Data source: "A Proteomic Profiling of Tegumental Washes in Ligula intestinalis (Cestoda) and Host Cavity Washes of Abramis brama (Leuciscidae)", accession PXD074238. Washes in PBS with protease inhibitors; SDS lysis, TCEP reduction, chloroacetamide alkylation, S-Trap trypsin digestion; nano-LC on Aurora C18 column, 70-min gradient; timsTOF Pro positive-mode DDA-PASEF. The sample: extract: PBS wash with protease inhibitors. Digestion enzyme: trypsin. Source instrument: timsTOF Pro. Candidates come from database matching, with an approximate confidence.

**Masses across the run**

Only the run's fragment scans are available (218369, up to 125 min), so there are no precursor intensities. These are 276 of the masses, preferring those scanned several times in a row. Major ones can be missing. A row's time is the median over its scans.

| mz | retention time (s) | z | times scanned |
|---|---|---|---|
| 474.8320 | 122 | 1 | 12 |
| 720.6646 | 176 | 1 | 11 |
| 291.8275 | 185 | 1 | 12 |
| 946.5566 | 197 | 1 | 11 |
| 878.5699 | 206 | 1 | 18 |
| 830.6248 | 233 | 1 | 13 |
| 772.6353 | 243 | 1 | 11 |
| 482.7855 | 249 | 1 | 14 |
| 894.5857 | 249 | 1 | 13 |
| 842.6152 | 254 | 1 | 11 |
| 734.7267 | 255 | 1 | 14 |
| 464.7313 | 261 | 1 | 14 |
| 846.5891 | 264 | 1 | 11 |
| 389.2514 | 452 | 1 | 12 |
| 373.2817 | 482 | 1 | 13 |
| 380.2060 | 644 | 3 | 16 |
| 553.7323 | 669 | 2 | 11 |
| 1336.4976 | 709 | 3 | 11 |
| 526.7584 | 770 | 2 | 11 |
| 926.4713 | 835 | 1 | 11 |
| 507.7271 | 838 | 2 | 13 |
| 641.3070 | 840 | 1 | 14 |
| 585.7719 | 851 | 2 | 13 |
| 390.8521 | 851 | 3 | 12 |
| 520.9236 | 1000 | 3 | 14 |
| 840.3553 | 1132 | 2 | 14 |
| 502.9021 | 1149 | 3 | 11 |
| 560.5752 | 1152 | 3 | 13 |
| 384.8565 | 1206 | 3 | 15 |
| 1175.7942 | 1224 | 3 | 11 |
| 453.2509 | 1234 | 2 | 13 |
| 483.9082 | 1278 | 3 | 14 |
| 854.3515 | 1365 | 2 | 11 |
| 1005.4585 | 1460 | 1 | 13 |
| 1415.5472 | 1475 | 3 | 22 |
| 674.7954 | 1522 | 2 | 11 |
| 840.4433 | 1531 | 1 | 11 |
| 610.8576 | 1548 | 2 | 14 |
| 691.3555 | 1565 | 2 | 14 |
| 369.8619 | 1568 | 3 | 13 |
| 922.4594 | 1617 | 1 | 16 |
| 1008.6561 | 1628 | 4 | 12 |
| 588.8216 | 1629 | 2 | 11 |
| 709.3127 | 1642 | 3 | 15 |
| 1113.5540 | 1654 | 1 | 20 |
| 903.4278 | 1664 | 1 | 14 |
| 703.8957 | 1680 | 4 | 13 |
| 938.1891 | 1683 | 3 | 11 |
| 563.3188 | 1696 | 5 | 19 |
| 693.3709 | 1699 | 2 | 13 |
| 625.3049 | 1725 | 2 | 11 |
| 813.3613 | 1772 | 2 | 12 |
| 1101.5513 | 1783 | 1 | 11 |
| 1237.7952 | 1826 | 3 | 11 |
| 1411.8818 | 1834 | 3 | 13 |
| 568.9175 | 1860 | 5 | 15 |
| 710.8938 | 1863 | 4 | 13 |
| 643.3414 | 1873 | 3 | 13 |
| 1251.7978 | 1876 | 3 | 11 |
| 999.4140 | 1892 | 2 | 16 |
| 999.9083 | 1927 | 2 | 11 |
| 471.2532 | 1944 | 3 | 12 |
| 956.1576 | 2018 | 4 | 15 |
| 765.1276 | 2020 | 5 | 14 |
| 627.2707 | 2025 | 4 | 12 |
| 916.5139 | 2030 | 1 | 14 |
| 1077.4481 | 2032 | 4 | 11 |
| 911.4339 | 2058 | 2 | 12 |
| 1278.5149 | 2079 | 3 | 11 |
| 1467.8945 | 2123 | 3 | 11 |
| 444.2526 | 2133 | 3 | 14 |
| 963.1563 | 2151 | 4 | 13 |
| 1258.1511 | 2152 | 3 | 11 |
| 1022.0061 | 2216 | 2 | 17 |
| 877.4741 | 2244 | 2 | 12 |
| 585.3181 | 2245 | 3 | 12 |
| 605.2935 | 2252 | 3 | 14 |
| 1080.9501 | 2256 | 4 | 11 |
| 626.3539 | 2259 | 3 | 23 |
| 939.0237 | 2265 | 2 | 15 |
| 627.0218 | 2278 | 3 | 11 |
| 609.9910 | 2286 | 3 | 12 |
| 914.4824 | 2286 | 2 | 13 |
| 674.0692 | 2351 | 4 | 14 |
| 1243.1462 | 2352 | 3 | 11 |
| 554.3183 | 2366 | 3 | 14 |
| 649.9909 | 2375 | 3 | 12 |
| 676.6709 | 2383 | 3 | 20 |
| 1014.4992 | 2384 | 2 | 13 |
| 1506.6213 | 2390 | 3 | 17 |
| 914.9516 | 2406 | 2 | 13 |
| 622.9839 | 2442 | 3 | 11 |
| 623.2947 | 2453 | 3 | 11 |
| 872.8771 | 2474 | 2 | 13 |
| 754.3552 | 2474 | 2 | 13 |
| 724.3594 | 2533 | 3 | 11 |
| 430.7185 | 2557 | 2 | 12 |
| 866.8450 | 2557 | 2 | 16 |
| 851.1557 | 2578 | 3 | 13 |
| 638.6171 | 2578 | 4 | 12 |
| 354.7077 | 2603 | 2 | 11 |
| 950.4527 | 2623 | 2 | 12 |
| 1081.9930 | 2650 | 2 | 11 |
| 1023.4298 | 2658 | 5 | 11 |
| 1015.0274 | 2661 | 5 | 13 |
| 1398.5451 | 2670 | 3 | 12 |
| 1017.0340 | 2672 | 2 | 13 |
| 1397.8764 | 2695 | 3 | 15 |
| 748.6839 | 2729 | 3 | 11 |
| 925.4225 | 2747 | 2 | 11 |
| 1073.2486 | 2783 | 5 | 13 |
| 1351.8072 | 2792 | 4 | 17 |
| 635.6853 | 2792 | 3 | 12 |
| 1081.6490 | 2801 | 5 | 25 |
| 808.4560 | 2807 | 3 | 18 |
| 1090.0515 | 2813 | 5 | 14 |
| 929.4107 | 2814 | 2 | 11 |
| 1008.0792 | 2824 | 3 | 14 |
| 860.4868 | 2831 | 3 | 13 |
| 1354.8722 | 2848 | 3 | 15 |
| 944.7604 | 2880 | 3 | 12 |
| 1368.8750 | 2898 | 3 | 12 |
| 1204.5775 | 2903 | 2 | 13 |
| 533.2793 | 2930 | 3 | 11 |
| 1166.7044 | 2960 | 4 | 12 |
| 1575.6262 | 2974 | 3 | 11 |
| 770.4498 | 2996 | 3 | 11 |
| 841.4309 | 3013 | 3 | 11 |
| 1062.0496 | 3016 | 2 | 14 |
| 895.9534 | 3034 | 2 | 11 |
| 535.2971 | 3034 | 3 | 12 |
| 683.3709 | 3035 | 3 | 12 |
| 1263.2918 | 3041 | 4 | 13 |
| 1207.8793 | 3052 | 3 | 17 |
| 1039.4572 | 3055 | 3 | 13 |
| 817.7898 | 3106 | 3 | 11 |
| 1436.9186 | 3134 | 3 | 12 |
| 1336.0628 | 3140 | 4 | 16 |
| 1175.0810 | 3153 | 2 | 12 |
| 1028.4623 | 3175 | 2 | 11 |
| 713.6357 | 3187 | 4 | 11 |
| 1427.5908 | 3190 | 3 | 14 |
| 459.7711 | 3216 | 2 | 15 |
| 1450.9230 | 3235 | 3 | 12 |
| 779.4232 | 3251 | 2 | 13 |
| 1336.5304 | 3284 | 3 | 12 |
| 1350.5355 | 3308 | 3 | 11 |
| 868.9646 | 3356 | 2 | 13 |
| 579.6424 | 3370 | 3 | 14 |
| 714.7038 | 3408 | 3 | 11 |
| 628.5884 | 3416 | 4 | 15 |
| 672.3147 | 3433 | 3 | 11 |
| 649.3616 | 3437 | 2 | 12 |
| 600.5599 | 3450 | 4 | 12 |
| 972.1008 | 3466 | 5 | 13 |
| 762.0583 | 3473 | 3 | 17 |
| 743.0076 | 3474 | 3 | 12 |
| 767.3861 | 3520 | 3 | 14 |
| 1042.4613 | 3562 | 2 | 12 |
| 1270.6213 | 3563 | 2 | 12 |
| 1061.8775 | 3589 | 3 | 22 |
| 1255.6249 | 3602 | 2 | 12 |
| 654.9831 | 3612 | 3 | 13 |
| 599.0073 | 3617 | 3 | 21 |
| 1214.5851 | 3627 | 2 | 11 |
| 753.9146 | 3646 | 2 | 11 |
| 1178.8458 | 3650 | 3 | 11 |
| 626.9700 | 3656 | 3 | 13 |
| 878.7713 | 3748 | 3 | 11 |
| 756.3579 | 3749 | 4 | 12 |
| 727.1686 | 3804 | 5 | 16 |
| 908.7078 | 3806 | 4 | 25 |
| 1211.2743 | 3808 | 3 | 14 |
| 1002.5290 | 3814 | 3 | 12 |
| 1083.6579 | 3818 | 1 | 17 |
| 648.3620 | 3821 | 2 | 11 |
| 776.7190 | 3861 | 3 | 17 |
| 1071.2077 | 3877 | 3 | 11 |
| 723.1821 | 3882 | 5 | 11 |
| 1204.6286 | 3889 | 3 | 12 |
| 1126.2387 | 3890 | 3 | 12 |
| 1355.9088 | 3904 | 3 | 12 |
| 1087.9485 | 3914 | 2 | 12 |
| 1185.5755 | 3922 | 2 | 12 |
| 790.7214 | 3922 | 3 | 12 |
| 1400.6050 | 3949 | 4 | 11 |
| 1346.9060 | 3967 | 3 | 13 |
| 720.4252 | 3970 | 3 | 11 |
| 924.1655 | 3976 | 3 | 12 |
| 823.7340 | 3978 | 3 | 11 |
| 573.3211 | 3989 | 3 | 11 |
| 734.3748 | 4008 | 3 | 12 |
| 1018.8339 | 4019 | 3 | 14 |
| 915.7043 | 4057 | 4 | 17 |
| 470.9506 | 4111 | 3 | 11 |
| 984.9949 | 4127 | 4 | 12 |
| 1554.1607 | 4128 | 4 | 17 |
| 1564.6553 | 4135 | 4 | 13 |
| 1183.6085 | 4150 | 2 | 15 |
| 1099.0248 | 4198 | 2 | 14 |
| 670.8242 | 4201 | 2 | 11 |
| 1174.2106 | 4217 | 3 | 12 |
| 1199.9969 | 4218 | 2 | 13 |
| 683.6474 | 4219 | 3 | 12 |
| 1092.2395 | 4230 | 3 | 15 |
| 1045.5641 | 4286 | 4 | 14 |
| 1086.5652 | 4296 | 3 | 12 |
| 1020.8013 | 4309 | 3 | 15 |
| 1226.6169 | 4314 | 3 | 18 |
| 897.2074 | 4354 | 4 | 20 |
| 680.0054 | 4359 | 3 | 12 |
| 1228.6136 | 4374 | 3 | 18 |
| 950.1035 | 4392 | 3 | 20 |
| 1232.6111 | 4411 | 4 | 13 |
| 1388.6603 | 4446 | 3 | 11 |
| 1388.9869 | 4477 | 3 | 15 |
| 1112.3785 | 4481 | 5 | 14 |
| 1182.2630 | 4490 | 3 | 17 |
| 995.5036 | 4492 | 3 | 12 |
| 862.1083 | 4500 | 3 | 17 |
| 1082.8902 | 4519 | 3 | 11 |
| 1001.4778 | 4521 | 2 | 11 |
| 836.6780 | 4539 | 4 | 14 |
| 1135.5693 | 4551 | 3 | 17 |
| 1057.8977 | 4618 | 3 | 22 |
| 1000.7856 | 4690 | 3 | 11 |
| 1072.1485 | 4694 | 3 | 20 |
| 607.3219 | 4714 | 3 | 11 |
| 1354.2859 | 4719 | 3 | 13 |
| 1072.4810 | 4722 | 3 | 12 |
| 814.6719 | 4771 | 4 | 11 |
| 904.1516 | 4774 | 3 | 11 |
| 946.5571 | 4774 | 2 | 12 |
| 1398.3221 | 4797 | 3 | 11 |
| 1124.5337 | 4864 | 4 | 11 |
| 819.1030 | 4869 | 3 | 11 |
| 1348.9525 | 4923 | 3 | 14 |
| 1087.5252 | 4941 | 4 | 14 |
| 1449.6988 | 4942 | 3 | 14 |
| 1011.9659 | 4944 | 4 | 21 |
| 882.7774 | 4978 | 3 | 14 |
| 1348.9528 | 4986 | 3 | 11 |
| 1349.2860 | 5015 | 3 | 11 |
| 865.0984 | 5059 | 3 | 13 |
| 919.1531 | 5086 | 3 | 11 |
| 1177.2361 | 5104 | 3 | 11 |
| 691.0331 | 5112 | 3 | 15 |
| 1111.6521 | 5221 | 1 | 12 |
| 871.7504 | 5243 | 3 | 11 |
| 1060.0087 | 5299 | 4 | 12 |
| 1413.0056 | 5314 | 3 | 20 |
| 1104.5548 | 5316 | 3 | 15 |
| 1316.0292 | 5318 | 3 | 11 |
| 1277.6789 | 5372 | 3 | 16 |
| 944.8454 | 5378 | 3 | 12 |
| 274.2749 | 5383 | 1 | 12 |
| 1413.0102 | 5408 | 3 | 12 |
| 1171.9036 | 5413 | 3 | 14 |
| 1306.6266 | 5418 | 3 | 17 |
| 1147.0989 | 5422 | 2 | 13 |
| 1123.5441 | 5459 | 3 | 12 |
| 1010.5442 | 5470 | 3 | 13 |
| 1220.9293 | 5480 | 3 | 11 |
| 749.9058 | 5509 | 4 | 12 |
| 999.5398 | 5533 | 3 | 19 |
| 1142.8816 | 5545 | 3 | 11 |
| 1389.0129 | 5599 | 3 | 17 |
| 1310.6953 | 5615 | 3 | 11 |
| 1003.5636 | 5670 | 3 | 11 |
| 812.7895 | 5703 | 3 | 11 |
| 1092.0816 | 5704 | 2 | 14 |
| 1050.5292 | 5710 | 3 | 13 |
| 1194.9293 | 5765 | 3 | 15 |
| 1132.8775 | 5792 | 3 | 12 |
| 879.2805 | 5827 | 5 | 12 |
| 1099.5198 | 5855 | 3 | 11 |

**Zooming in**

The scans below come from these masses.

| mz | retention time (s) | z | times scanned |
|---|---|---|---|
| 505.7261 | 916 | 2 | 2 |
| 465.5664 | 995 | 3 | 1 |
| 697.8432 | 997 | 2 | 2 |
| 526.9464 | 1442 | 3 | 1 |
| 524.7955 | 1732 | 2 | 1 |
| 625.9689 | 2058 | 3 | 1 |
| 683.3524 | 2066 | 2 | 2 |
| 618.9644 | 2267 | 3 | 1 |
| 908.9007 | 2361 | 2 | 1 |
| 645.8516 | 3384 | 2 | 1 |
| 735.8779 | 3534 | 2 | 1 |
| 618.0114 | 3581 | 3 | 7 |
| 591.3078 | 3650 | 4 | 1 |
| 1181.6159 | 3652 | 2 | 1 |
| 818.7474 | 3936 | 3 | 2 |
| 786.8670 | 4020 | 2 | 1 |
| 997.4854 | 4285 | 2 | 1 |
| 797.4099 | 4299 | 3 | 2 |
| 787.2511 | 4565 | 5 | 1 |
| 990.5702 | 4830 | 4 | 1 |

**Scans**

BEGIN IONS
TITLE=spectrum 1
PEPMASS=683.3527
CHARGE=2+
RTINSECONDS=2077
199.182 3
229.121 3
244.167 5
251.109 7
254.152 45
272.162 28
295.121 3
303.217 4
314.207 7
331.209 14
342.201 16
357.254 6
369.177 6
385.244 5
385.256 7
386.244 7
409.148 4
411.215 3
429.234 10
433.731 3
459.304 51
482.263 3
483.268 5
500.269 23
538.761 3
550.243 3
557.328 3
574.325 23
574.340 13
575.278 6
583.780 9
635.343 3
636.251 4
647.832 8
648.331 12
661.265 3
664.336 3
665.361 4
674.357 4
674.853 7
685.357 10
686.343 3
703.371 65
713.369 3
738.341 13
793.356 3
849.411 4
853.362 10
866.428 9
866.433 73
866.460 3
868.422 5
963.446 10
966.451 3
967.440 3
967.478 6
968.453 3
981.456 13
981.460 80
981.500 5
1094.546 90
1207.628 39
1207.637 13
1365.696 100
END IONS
What it could be:
  ASILDYT[+27.9949]DGVRK | 0.90
Matched peaks:
303.217,y2
459.304,y4
574.325,y5
703.371,y6
866.433,y7
981.460,y8
1094.546,y9
1207.628,y10
647.832,y11++
272.162,b3
385.244,b4
500.269,b5
385.256,y3-NH3
685.357,y6-H2O
686.343,y6-NH3
849.411,y7-NH3
963.446,y8-H2O
254.152,b3-H2O
482.263,b5-H2O
244.167,a3
1365.696,parent
314.207,SIL internal
342.201,ILD internal
429.234,SILD internal
648.331,y11++ 13C

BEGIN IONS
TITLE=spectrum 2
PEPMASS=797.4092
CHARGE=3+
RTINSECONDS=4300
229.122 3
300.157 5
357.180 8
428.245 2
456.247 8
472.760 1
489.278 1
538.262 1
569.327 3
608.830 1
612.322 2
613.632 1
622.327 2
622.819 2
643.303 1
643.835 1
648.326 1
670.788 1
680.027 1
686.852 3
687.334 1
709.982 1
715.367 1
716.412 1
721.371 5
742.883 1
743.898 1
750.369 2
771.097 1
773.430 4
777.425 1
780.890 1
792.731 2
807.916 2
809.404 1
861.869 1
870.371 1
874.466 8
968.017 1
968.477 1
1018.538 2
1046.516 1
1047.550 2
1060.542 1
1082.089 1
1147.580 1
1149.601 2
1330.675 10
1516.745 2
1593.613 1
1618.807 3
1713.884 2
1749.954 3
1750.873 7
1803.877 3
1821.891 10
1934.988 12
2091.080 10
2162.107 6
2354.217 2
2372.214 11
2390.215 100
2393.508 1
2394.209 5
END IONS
What it could be:
  [+27.9949]-SLAGVIAHEISHSWTGNLVTNR | 0.85
Matched peaks:
489.278,y4
716.412,y6
773.430,y7
874.466,y8
1060.542,y9
1147.580,y10
742.883,y13++
1750.873,y15
1821.891,y16
1934.988,y17
2091.080,y19
2162.107,y20
721.371,y20+++
229.122,b2
300.157,b3
357.180,b4
456.247,b5
569.327,b6
777.425,b8
622.327,b12++
1330.675,b13
1516.745,b14
809.404,b15++
1803.877,y16-H2O
2390.215,parent

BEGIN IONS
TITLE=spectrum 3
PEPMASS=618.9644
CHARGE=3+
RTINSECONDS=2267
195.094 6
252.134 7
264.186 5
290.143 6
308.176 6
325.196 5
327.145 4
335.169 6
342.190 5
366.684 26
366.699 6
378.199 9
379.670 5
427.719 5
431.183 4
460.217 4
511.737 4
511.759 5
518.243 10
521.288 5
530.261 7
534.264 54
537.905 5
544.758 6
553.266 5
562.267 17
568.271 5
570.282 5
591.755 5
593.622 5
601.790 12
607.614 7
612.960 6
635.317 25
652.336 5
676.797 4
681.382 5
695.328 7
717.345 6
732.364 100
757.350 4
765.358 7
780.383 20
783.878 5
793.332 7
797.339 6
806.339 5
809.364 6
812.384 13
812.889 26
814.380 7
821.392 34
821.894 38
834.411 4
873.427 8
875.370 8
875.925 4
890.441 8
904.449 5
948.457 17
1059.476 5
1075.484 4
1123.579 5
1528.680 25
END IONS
What it could be:
  NVLGHMQQGGTPTPFDR | 0.99
Matched peaks:
290.143,y2
534.264,y4
635.317,y5
732.364,y6
366.684,y6++
890.441,y8
1528.680,y14
821.392,y15++
521.288,b5
652.336,b6
780.383,b7
511.737,b10++
562.267,b11++
873.427,y8-NH3
812.384,y15-H2O++
812.889,y15-NH3++
553.266,b11-H2O++
601.790,b12-H2O++
612.960,parent-H2O+++
821.894,y15++ 13C

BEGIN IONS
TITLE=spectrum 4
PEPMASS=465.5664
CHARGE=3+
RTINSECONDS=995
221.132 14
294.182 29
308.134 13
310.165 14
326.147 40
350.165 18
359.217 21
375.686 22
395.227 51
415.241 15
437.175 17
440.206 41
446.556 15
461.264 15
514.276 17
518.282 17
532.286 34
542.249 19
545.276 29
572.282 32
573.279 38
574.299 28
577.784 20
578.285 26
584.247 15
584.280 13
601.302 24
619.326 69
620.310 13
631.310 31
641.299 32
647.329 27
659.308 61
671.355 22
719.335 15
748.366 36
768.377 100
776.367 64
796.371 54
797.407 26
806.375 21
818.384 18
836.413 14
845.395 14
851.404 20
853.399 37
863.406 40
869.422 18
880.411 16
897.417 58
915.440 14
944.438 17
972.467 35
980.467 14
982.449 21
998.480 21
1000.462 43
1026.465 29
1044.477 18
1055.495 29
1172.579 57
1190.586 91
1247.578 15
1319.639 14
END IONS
What it could be:
  GFGR[+14.0157]GGTESHTFK | 0.80
Matched peaks:
294.182,y2
395.227,y3
532.286,y4
619.326,y5
310.165,y5++
748.366,y6
1190.586,y11
446.556,y12+++
647.329,b7
776.367,b8
863.406,b9
1000.462,b10
514.276,y4-H2O
601.302,y5-H2O
1172.579,y11-H2O
1319.639,y12-H2O
845.395,b9-H2O
982.449,b10-H2O
542.249,b11-H2O++
972.467,a10
308.134,SHT-H2O internal
326.147,SHT internal

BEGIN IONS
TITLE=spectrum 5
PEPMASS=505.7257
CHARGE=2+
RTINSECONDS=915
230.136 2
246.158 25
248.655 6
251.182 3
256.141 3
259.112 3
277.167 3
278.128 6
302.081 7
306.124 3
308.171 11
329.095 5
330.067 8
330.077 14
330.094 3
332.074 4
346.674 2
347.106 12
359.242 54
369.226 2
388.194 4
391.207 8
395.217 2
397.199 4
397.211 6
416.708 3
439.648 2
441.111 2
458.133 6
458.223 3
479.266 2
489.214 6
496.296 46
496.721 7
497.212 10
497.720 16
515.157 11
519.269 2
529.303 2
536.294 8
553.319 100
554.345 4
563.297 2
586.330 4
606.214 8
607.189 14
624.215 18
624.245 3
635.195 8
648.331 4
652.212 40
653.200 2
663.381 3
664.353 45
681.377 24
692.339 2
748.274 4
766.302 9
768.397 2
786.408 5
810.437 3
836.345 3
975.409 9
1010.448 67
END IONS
What it could be:
  C[+39.9949]GEQGHIAR | 0.75
Matched peaks:
246.158,y2
359.242,y3
496.296,y4
248.655,y4++
553.319,y5
277.167,y5++
681.377,y6
810.437,y7
330.077,b3
458.133,b4
515.157,b5
652.212,b6
836.345,b8
479.266,y4-NH3
536.294,y5-NH3
664.353,y6-NH3
397.199,y7-NH3++
441.111,b4-NH3
635.195,b6-NH3
748.274,b7-NH3
302.081,a3
496.721,parent-H2O++
497.212,parent-NH3++
1010.448,parent
308.171,GHI internal

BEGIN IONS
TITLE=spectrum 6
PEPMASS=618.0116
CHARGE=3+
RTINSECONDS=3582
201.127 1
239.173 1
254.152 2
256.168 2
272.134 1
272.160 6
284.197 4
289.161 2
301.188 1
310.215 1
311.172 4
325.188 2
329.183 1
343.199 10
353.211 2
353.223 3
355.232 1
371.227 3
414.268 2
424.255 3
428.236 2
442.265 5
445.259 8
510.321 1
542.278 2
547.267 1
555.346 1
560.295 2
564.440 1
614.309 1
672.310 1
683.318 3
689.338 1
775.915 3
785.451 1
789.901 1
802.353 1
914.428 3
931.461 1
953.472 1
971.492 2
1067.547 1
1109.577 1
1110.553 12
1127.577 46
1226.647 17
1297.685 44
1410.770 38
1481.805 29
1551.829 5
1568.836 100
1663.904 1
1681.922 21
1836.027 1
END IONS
What it could be:
  GLISALAAPVLE[+14.0157]E[+14.0157]DRNR | 0.55
  GLISALAAPVLE[+14.0157]ED[+14.0157]RNR | 0.15
  GLISALAAPVLEE[+14.0157]D[+14.0157]RNR | 0.15
Matched peaks, taking the likeliest candidate:
289.161,y2
445.259,y3
1226.647,y10
1297.685,y11
1410.770,y12
1481.805,y13
1568.836,y14
1681.922,y15
284.197,b3
371.227,b4
442.265,b5
555.346,b6
272.134,y2-NH3
428.236,y3-NH3
542.278,y4-H2O
775.915,y14-H2O++
1663.904,y15-H2O
424.255,b5-H2O
414.268,a5
272.160,ISA internal
310.215,PVL internal
343.199,SALA internal

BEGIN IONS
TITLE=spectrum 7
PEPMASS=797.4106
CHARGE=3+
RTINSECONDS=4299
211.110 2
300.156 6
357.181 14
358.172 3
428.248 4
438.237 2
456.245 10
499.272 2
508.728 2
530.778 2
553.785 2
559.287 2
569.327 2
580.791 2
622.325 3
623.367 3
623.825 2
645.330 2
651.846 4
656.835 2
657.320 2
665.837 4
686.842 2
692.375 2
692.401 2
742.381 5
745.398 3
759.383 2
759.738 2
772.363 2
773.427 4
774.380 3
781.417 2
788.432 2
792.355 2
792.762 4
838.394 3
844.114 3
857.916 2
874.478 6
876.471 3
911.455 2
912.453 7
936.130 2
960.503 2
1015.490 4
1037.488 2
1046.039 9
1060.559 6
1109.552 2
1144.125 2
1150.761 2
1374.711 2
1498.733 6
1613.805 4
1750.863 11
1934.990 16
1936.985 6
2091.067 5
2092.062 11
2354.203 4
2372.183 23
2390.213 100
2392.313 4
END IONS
Same precursor as scan 2 and at about the same time. Recurring here: scan 2's b6, b12++, y7, y8, y9, y15, y17 and y19.
What it could be:
  [+27.9949]-SLAGVIAHEISHSWTGNLVTNR | 0.85
Matched peaks:
773.427,y7
874.478,y8
1060.559,y9
530.778,y9++
1613.805,y14
1750.863,y15
911.455,y16++
1934.990,y17
2091.067,y19
1046.039,y19++
300.156,b3
357.181,b4
456.245,b5
569.327,b6
553.785,b11++
622.325,b12++
665.837,b13++
211.110,b2-H2O
438.237,b5-H2O
656.835,b13-H2O++
1498.733,b14-H2O
428.248,a5
2390.213,parent
2092.062,y19 13C

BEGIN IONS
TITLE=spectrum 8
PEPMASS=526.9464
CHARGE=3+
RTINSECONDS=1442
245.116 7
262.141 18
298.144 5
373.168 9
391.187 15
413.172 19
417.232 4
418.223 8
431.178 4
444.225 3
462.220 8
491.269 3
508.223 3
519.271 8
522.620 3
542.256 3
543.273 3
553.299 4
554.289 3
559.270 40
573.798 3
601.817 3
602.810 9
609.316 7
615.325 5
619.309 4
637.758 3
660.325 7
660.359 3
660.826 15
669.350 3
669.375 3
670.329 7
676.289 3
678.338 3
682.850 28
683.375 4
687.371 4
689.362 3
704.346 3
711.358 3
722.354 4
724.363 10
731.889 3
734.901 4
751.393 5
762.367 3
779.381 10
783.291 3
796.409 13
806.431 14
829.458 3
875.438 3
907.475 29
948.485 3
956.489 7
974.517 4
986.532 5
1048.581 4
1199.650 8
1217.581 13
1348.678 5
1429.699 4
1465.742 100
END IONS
What it could be:
  ITFNRPYKPAEDK | 0.99
Matched peaks:
262.141,y2
391.187,y3
462.220,y4
559.270,y5
687.371,y6
609.316,y10++
682.850,y11++
1465.742,y12
245.116,y2-NH3
373.168,y3-H2O
542.256,y5-NH3
669.350,y6-H2O
670.329,y6-NH3
724.363,y12-H2O++
615.325,b5-NH3
875.438,b7-NH3
519.271,TFNR internal

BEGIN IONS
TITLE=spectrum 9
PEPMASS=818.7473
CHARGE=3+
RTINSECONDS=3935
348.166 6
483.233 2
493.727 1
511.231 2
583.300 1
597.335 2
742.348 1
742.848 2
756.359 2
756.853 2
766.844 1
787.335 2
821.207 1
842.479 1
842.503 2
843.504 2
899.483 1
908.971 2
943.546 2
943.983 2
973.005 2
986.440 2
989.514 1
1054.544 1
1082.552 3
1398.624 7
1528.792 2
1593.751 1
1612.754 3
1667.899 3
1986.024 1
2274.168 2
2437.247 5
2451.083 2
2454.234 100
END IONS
What it could be:
  VYTFEM[+15.9949]QIIKAKENYAGNYR | 0.15
  FDTLWQLVEHYSYKADGLLR | 0.10
Matched peaks, taking the likeliest candidate:
986.440,y8
493.727,y8++
1667.899,y14
787.335,b6

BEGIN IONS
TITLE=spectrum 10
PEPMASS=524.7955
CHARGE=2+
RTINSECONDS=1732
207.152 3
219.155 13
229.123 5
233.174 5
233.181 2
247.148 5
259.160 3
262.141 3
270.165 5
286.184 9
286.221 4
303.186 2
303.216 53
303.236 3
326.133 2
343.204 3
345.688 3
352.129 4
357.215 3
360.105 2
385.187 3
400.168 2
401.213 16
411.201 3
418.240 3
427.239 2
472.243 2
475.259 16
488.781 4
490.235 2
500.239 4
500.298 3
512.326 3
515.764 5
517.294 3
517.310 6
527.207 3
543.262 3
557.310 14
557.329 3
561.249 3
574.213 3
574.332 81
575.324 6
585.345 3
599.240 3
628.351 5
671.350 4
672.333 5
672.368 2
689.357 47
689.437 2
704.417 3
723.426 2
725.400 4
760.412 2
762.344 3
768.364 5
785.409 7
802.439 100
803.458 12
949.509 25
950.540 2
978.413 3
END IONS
What it could be:
  VFLDGVDKR | 0.99
Matched peaks:
303.216,y2
418.240,y3
517.310,y4
259.160,y4++
574.332,y5
689.357,y6
802.439,y7
949.509,y8
247.148,b2
475.259,b4
286.184,y2-NH3
401.213,y3-NH3
557.310,y5-NH3
671.350,y6-H2O
672.333,y6-NH3
785.409,y7-NH3

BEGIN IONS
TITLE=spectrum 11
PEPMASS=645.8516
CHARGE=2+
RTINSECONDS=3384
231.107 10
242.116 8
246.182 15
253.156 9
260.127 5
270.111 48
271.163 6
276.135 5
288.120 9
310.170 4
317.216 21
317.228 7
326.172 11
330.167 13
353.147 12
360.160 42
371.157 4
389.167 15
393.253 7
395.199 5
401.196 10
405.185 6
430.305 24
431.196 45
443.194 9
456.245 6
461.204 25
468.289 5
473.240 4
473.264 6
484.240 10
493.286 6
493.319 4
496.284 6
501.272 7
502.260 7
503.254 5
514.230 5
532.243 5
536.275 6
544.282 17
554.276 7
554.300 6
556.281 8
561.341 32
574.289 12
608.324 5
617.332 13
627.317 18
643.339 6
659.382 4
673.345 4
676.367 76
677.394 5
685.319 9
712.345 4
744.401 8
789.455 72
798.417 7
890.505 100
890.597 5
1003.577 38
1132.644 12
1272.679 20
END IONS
What it could be:
  GTELTLDMLAVK | 0.99
Matched peaks:
246.182,y2
317.216,y3
430.305,y4
561.341,y5
676.367,y6
789.455,y7
890.505,y8
1003.577,y9
1132.644,y10
617.332,y11++
288.120,b3
401.196,b4
502.260,b5
493.286,y9-H2O++
608.324,y11-H2O++
270.111,b3-H2O
484.240,b5-H2O
712.345,b7-H2O
260.127,a3
330.167,TLD internal
360.160,LDM internal
431.196,DMLA internal
461.204,TLDM internal
473.240,LDML internal

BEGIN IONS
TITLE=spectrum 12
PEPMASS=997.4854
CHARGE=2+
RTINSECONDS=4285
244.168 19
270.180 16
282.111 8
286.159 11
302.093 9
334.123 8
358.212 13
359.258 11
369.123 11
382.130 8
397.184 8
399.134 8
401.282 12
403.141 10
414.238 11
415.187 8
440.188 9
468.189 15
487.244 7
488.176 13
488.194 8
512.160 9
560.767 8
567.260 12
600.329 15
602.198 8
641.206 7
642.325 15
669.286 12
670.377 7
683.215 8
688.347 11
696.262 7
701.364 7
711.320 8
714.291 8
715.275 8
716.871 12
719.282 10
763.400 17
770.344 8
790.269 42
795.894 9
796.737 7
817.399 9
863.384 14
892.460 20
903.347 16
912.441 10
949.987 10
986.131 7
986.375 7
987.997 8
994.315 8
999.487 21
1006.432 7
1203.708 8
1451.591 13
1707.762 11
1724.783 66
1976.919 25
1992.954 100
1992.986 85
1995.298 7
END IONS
What it could be:
  GIVWGEDTLMEYLENPK | 0.99
Matched peaks:
244.168,y2
358.212,y3
487.244,y4
600.329,y5
763.400,y6
1724.783,y14
912.441,y15++
270.180,b3
642.325,b6
1707.762,y14-NH3
488.176,WGED internal

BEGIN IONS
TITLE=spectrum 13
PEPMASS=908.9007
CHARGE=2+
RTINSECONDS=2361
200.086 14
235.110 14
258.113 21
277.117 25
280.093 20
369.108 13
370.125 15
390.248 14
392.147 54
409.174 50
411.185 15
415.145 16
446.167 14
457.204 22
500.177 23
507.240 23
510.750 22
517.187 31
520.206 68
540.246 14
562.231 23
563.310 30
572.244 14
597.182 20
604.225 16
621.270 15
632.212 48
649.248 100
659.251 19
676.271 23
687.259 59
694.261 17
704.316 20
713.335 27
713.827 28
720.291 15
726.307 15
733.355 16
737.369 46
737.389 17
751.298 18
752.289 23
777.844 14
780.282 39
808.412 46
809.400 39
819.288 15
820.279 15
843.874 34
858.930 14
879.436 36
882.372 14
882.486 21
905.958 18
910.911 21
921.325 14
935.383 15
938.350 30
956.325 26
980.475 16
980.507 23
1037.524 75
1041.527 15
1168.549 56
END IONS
What it could be:
  DFEQEMGTAASSSSLEK | 0.99
Matched peaks:
563.310,y5
737.369,y7
808.412,y8
879.436,y9
980.475,y10
1037.524,y11
1168.549,y12
713.335,y14++
777.844,y15++
392.147,b3
520.206,b4
649.248,b5
780.282,b6
938.350,b8
510.750,y11-NH3++
704.316,y14-H2O++
632.212,b5-NH3
819.288,b7-H2O
820.279,b7-NH3
921.325,b8-NH3
235.110,a2
752.289,a6
277.117,FE internal

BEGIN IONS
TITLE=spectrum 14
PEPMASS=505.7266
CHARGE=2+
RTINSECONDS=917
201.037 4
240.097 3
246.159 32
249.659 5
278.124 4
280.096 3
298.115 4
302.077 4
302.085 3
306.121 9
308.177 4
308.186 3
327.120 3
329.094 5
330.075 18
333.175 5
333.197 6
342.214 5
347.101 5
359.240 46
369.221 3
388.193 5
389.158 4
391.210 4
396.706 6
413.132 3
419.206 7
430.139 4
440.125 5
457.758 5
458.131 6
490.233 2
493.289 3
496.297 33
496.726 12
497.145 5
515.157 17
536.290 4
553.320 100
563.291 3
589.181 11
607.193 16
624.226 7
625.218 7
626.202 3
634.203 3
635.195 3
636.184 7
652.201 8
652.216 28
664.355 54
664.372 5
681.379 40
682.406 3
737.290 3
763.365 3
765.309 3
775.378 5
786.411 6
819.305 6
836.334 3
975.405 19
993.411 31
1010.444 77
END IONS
What it could be:
  C[+39.9949]GEQGHIAR | 0.70
Matched peaks:
246.159,y2
359.240,y3
496.297,y4
553.320,y5
681.379,y6
330.075,b3
458.131,b4
515.157,b5
652.216,b6
765.309,b7
836.334,b8
342.214,y3-NH3
536.290,y5-NH3
664.355,y6-NH3
396.706,y7-H2O++
440.125,b4-H2O
497.145,b5-H2O
634.203,b6-H2O
635.195,b6-NH3
819.305,b8-NH3
302.077,a3
430.139,a4
496.726,parent-H2O++
1010.444,parent

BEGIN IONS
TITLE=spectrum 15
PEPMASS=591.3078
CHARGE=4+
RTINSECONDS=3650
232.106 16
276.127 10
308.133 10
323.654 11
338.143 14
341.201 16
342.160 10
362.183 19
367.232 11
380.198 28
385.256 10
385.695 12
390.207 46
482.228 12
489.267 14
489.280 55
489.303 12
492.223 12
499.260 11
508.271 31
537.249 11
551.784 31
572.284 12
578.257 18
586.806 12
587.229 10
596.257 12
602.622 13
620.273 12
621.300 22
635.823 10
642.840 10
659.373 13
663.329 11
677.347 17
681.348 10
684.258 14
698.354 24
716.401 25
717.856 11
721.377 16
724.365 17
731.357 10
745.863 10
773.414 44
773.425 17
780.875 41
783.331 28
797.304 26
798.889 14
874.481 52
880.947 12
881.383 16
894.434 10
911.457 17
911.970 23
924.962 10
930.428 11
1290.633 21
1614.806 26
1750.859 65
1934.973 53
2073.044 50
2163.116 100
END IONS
Relative to scan 2, this peptide measures about 28.00 Da lighter. Shared peaks include scan 2's y4, y6, y7, y8, y15, y17 and y20+++.
What it could be:
  SLAGVIAHEISHSWTGNLVTNR | 0.90
Matched peaks:
390.207,y3
489.280,y4
716.401,y6
773.425,y7
874.481,y8
1750.859,y15
911.457,y16++
1934.973,y17
721.377,y20+++
880.947,b17++
677.347,y12-H2O++
798.889,y14-NH3++
2073.044,y19-H2O
642.840,b13-H2O++
586.806,parent-H2O++++

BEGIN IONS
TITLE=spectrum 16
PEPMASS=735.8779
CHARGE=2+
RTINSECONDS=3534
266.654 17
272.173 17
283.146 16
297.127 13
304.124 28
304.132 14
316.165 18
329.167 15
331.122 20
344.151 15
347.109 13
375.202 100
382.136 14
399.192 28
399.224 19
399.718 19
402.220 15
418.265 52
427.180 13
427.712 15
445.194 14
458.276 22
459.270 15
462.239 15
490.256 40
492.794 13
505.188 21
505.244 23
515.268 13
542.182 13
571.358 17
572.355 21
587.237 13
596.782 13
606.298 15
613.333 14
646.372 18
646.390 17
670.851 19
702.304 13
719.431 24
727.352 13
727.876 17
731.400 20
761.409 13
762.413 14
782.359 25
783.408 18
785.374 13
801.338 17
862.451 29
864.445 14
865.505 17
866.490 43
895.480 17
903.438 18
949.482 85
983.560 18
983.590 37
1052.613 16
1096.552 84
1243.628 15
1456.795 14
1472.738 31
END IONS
What it could be:
  NLFFSTDIDSAIK | 0.99
Matched peaks:
418.265,y4
646.372,y6
761.409,y7
862.451,y8
949.482,y9
1096.552,y10
1243.628,y11
375.202,b3
505.244,b4-NH3
445.194,TDID internal

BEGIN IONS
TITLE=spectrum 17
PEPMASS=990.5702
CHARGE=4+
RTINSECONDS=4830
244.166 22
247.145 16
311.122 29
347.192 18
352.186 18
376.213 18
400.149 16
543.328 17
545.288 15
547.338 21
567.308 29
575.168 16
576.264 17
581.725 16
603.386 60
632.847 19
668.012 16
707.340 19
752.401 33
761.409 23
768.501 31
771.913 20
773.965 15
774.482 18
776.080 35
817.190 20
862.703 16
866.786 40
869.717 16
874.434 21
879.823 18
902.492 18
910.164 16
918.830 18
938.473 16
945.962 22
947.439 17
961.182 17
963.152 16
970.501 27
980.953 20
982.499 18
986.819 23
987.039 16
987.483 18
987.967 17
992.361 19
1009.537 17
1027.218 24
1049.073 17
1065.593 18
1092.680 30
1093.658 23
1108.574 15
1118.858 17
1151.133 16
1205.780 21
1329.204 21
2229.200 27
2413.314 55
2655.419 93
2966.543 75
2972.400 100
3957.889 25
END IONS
What it could be: no reliable match

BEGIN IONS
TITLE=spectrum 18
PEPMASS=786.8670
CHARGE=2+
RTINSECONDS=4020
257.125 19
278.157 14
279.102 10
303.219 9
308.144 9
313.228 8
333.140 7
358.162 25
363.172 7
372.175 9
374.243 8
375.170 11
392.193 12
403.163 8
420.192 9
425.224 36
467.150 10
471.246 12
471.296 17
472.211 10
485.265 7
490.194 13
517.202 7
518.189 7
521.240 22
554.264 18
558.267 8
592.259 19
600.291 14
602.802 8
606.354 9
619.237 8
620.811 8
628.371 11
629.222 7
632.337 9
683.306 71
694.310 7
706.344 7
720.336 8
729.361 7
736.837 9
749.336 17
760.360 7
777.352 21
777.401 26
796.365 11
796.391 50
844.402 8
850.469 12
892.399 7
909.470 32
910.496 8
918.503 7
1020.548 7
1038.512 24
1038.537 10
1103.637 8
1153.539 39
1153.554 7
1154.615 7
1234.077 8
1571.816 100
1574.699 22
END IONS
What it could be: unknown

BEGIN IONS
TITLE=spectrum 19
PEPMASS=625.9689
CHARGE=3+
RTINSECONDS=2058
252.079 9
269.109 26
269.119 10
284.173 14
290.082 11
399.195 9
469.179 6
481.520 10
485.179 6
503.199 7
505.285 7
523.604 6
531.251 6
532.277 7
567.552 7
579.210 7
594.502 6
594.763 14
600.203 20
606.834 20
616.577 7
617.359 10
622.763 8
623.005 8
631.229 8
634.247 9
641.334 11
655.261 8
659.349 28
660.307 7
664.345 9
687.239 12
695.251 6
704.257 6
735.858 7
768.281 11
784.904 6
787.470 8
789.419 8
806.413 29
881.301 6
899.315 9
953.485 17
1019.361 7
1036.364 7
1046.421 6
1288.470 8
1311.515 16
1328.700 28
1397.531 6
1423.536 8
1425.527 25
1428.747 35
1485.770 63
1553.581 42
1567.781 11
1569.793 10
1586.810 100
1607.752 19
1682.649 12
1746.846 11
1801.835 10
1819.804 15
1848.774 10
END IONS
What it could be:
  EC[+57.0215]TGTDGRPDAVITLDR | 0.99
Matched peaks:
617.359,y5
787.470,y7
606.834,y11++
664.345,y12++
1428.747,y13
1485.770,y14
1586.810,y15
1746.846,y16
290.082,b2
1569.793,y15-NH3
784.904,y15-H2O++

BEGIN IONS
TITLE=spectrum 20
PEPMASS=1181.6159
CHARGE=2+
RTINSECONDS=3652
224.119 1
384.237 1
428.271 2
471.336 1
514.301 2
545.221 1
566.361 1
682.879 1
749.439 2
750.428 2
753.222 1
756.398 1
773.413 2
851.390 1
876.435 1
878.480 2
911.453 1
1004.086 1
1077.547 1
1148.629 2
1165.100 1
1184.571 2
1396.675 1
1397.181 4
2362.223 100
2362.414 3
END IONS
What it could be:
  SLAGVIAHEISHSWTGNLVTNR | 0.60
Matched peaks:
773.413,y7
911.453,y16++
749.439,b8
878.480,b9
756.398,y7-NH3
2362.223,parent

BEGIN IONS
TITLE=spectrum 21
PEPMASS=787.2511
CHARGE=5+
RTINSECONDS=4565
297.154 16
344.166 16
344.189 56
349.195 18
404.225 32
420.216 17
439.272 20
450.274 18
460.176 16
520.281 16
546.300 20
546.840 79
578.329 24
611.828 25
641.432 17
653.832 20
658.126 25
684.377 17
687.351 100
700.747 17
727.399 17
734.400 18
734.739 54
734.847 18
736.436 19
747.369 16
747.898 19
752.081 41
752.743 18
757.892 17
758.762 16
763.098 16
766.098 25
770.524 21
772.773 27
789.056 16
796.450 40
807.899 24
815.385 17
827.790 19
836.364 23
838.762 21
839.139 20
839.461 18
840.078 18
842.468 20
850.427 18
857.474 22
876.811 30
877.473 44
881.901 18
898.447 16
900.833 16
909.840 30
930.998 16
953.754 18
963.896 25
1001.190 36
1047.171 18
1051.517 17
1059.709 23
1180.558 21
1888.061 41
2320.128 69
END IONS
What it could be: no reliable match

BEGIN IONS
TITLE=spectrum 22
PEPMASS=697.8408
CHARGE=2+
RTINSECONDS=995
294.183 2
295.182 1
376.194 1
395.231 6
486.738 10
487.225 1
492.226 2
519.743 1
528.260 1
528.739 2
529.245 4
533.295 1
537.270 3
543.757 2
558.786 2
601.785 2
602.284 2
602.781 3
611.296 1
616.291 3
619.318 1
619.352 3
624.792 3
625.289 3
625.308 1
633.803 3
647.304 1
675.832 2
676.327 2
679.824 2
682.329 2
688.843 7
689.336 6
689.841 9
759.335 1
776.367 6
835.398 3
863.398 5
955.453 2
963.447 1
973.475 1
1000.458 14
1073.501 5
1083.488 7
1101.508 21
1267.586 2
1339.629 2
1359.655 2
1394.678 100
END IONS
What it could be:
  GFGR[+14.0157]GGTESHTFK | 0.80
Matched peaks:
294.183,y2
395.231,y3
619.318,y5
963.447,y9
776.367,b8
863.398,b9
1000.458,b10
1101.508,b11
624.792,b12++
602.284,y5-NH3
528.260,b6-H2O
529.245,b6-NH3
759.335,b8-NH3
492.226,b10-NH3++
1083.488,b11-H2O
688.843,parent-H2O++
689.336,parent-NH3++
1394.678,parent
625.289,b12++ 13C
689.841,parent-NH3++ 13C

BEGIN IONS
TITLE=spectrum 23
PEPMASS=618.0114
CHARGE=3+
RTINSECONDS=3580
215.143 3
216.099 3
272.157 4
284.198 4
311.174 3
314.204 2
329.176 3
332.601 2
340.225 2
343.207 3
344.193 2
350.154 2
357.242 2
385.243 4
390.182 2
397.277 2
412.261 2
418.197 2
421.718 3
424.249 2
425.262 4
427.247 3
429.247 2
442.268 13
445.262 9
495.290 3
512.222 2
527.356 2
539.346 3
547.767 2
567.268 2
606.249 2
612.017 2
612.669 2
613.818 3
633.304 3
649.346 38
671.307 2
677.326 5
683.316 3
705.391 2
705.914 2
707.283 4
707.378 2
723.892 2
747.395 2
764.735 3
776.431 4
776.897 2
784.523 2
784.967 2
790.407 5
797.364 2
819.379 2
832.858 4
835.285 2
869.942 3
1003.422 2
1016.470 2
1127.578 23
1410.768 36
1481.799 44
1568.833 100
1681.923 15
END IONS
What it could be:
  GLISALAAPVLE[+14.0157]ED[+14.0157]RNR | 0.10
  GLISALAAPVLEE[+14.0157]D[+14.0157]RNR | 0.10
  GLISALAAPVLE[+14.0157]E[+14.0157]DRNR | 0.10
Matched peaks, taking the likeliest candidate:
445.262,y3
613.818,y10++
649.346,y11++
1410.768,y12
1481.799,y13
1568.833,y14
1681.923,y15
284.198,b3
442.268,b5
424.249,b5-H2O
612.017,parent-H2O+++
314.204,LIS internal
385.243,LISA internal

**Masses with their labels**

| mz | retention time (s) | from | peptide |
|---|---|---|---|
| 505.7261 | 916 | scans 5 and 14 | C[+39.9949]GEQGHIAR (uncertain) |
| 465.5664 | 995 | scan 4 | GFGR[+14.0157]GGTESHTFK (uncertain) |
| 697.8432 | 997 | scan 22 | GFGR[+14.0157]GGTESHTFK (uncertain) |
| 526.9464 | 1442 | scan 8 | ITFNRPYKPAEDK |
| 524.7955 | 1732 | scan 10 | VFLDGVDKR |
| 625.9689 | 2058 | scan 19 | EC[+57.0215]TGTDGRPDAVITLDR |
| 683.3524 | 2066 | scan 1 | ASILDYT[+27.9949]DGVRK |
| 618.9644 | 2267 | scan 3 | NVLGHMQQGGTPTPFDR |
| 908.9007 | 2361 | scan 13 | DFEQEMGTAASSSSLEK |
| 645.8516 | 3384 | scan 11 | GTELTLDMLAVK |
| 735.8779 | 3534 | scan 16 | NLFFSTDIDSAIK |
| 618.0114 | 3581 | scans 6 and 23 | GLISALAAPVLE[+14.0157]E[+14.0157]DRNR (site uncertain) |
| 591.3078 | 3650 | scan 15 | SLAGVIAHEISHSWTGNLVTNR |
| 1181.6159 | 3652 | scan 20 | SLAGVIAHEISHSWTGNLVTNR (uncertain) |
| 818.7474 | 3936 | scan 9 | VYTFEM[+15.9949]QIIKAKENYAGNYR (only a guess) |
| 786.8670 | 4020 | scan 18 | unassigned |
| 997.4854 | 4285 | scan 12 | GIVWGEDTLMEYLENPK |
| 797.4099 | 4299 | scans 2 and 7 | [+27.9949]-SLAGVIAHEISHSWTGNLVTNR |
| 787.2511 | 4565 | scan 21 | unassigned |
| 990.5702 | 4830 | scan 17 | unassigned |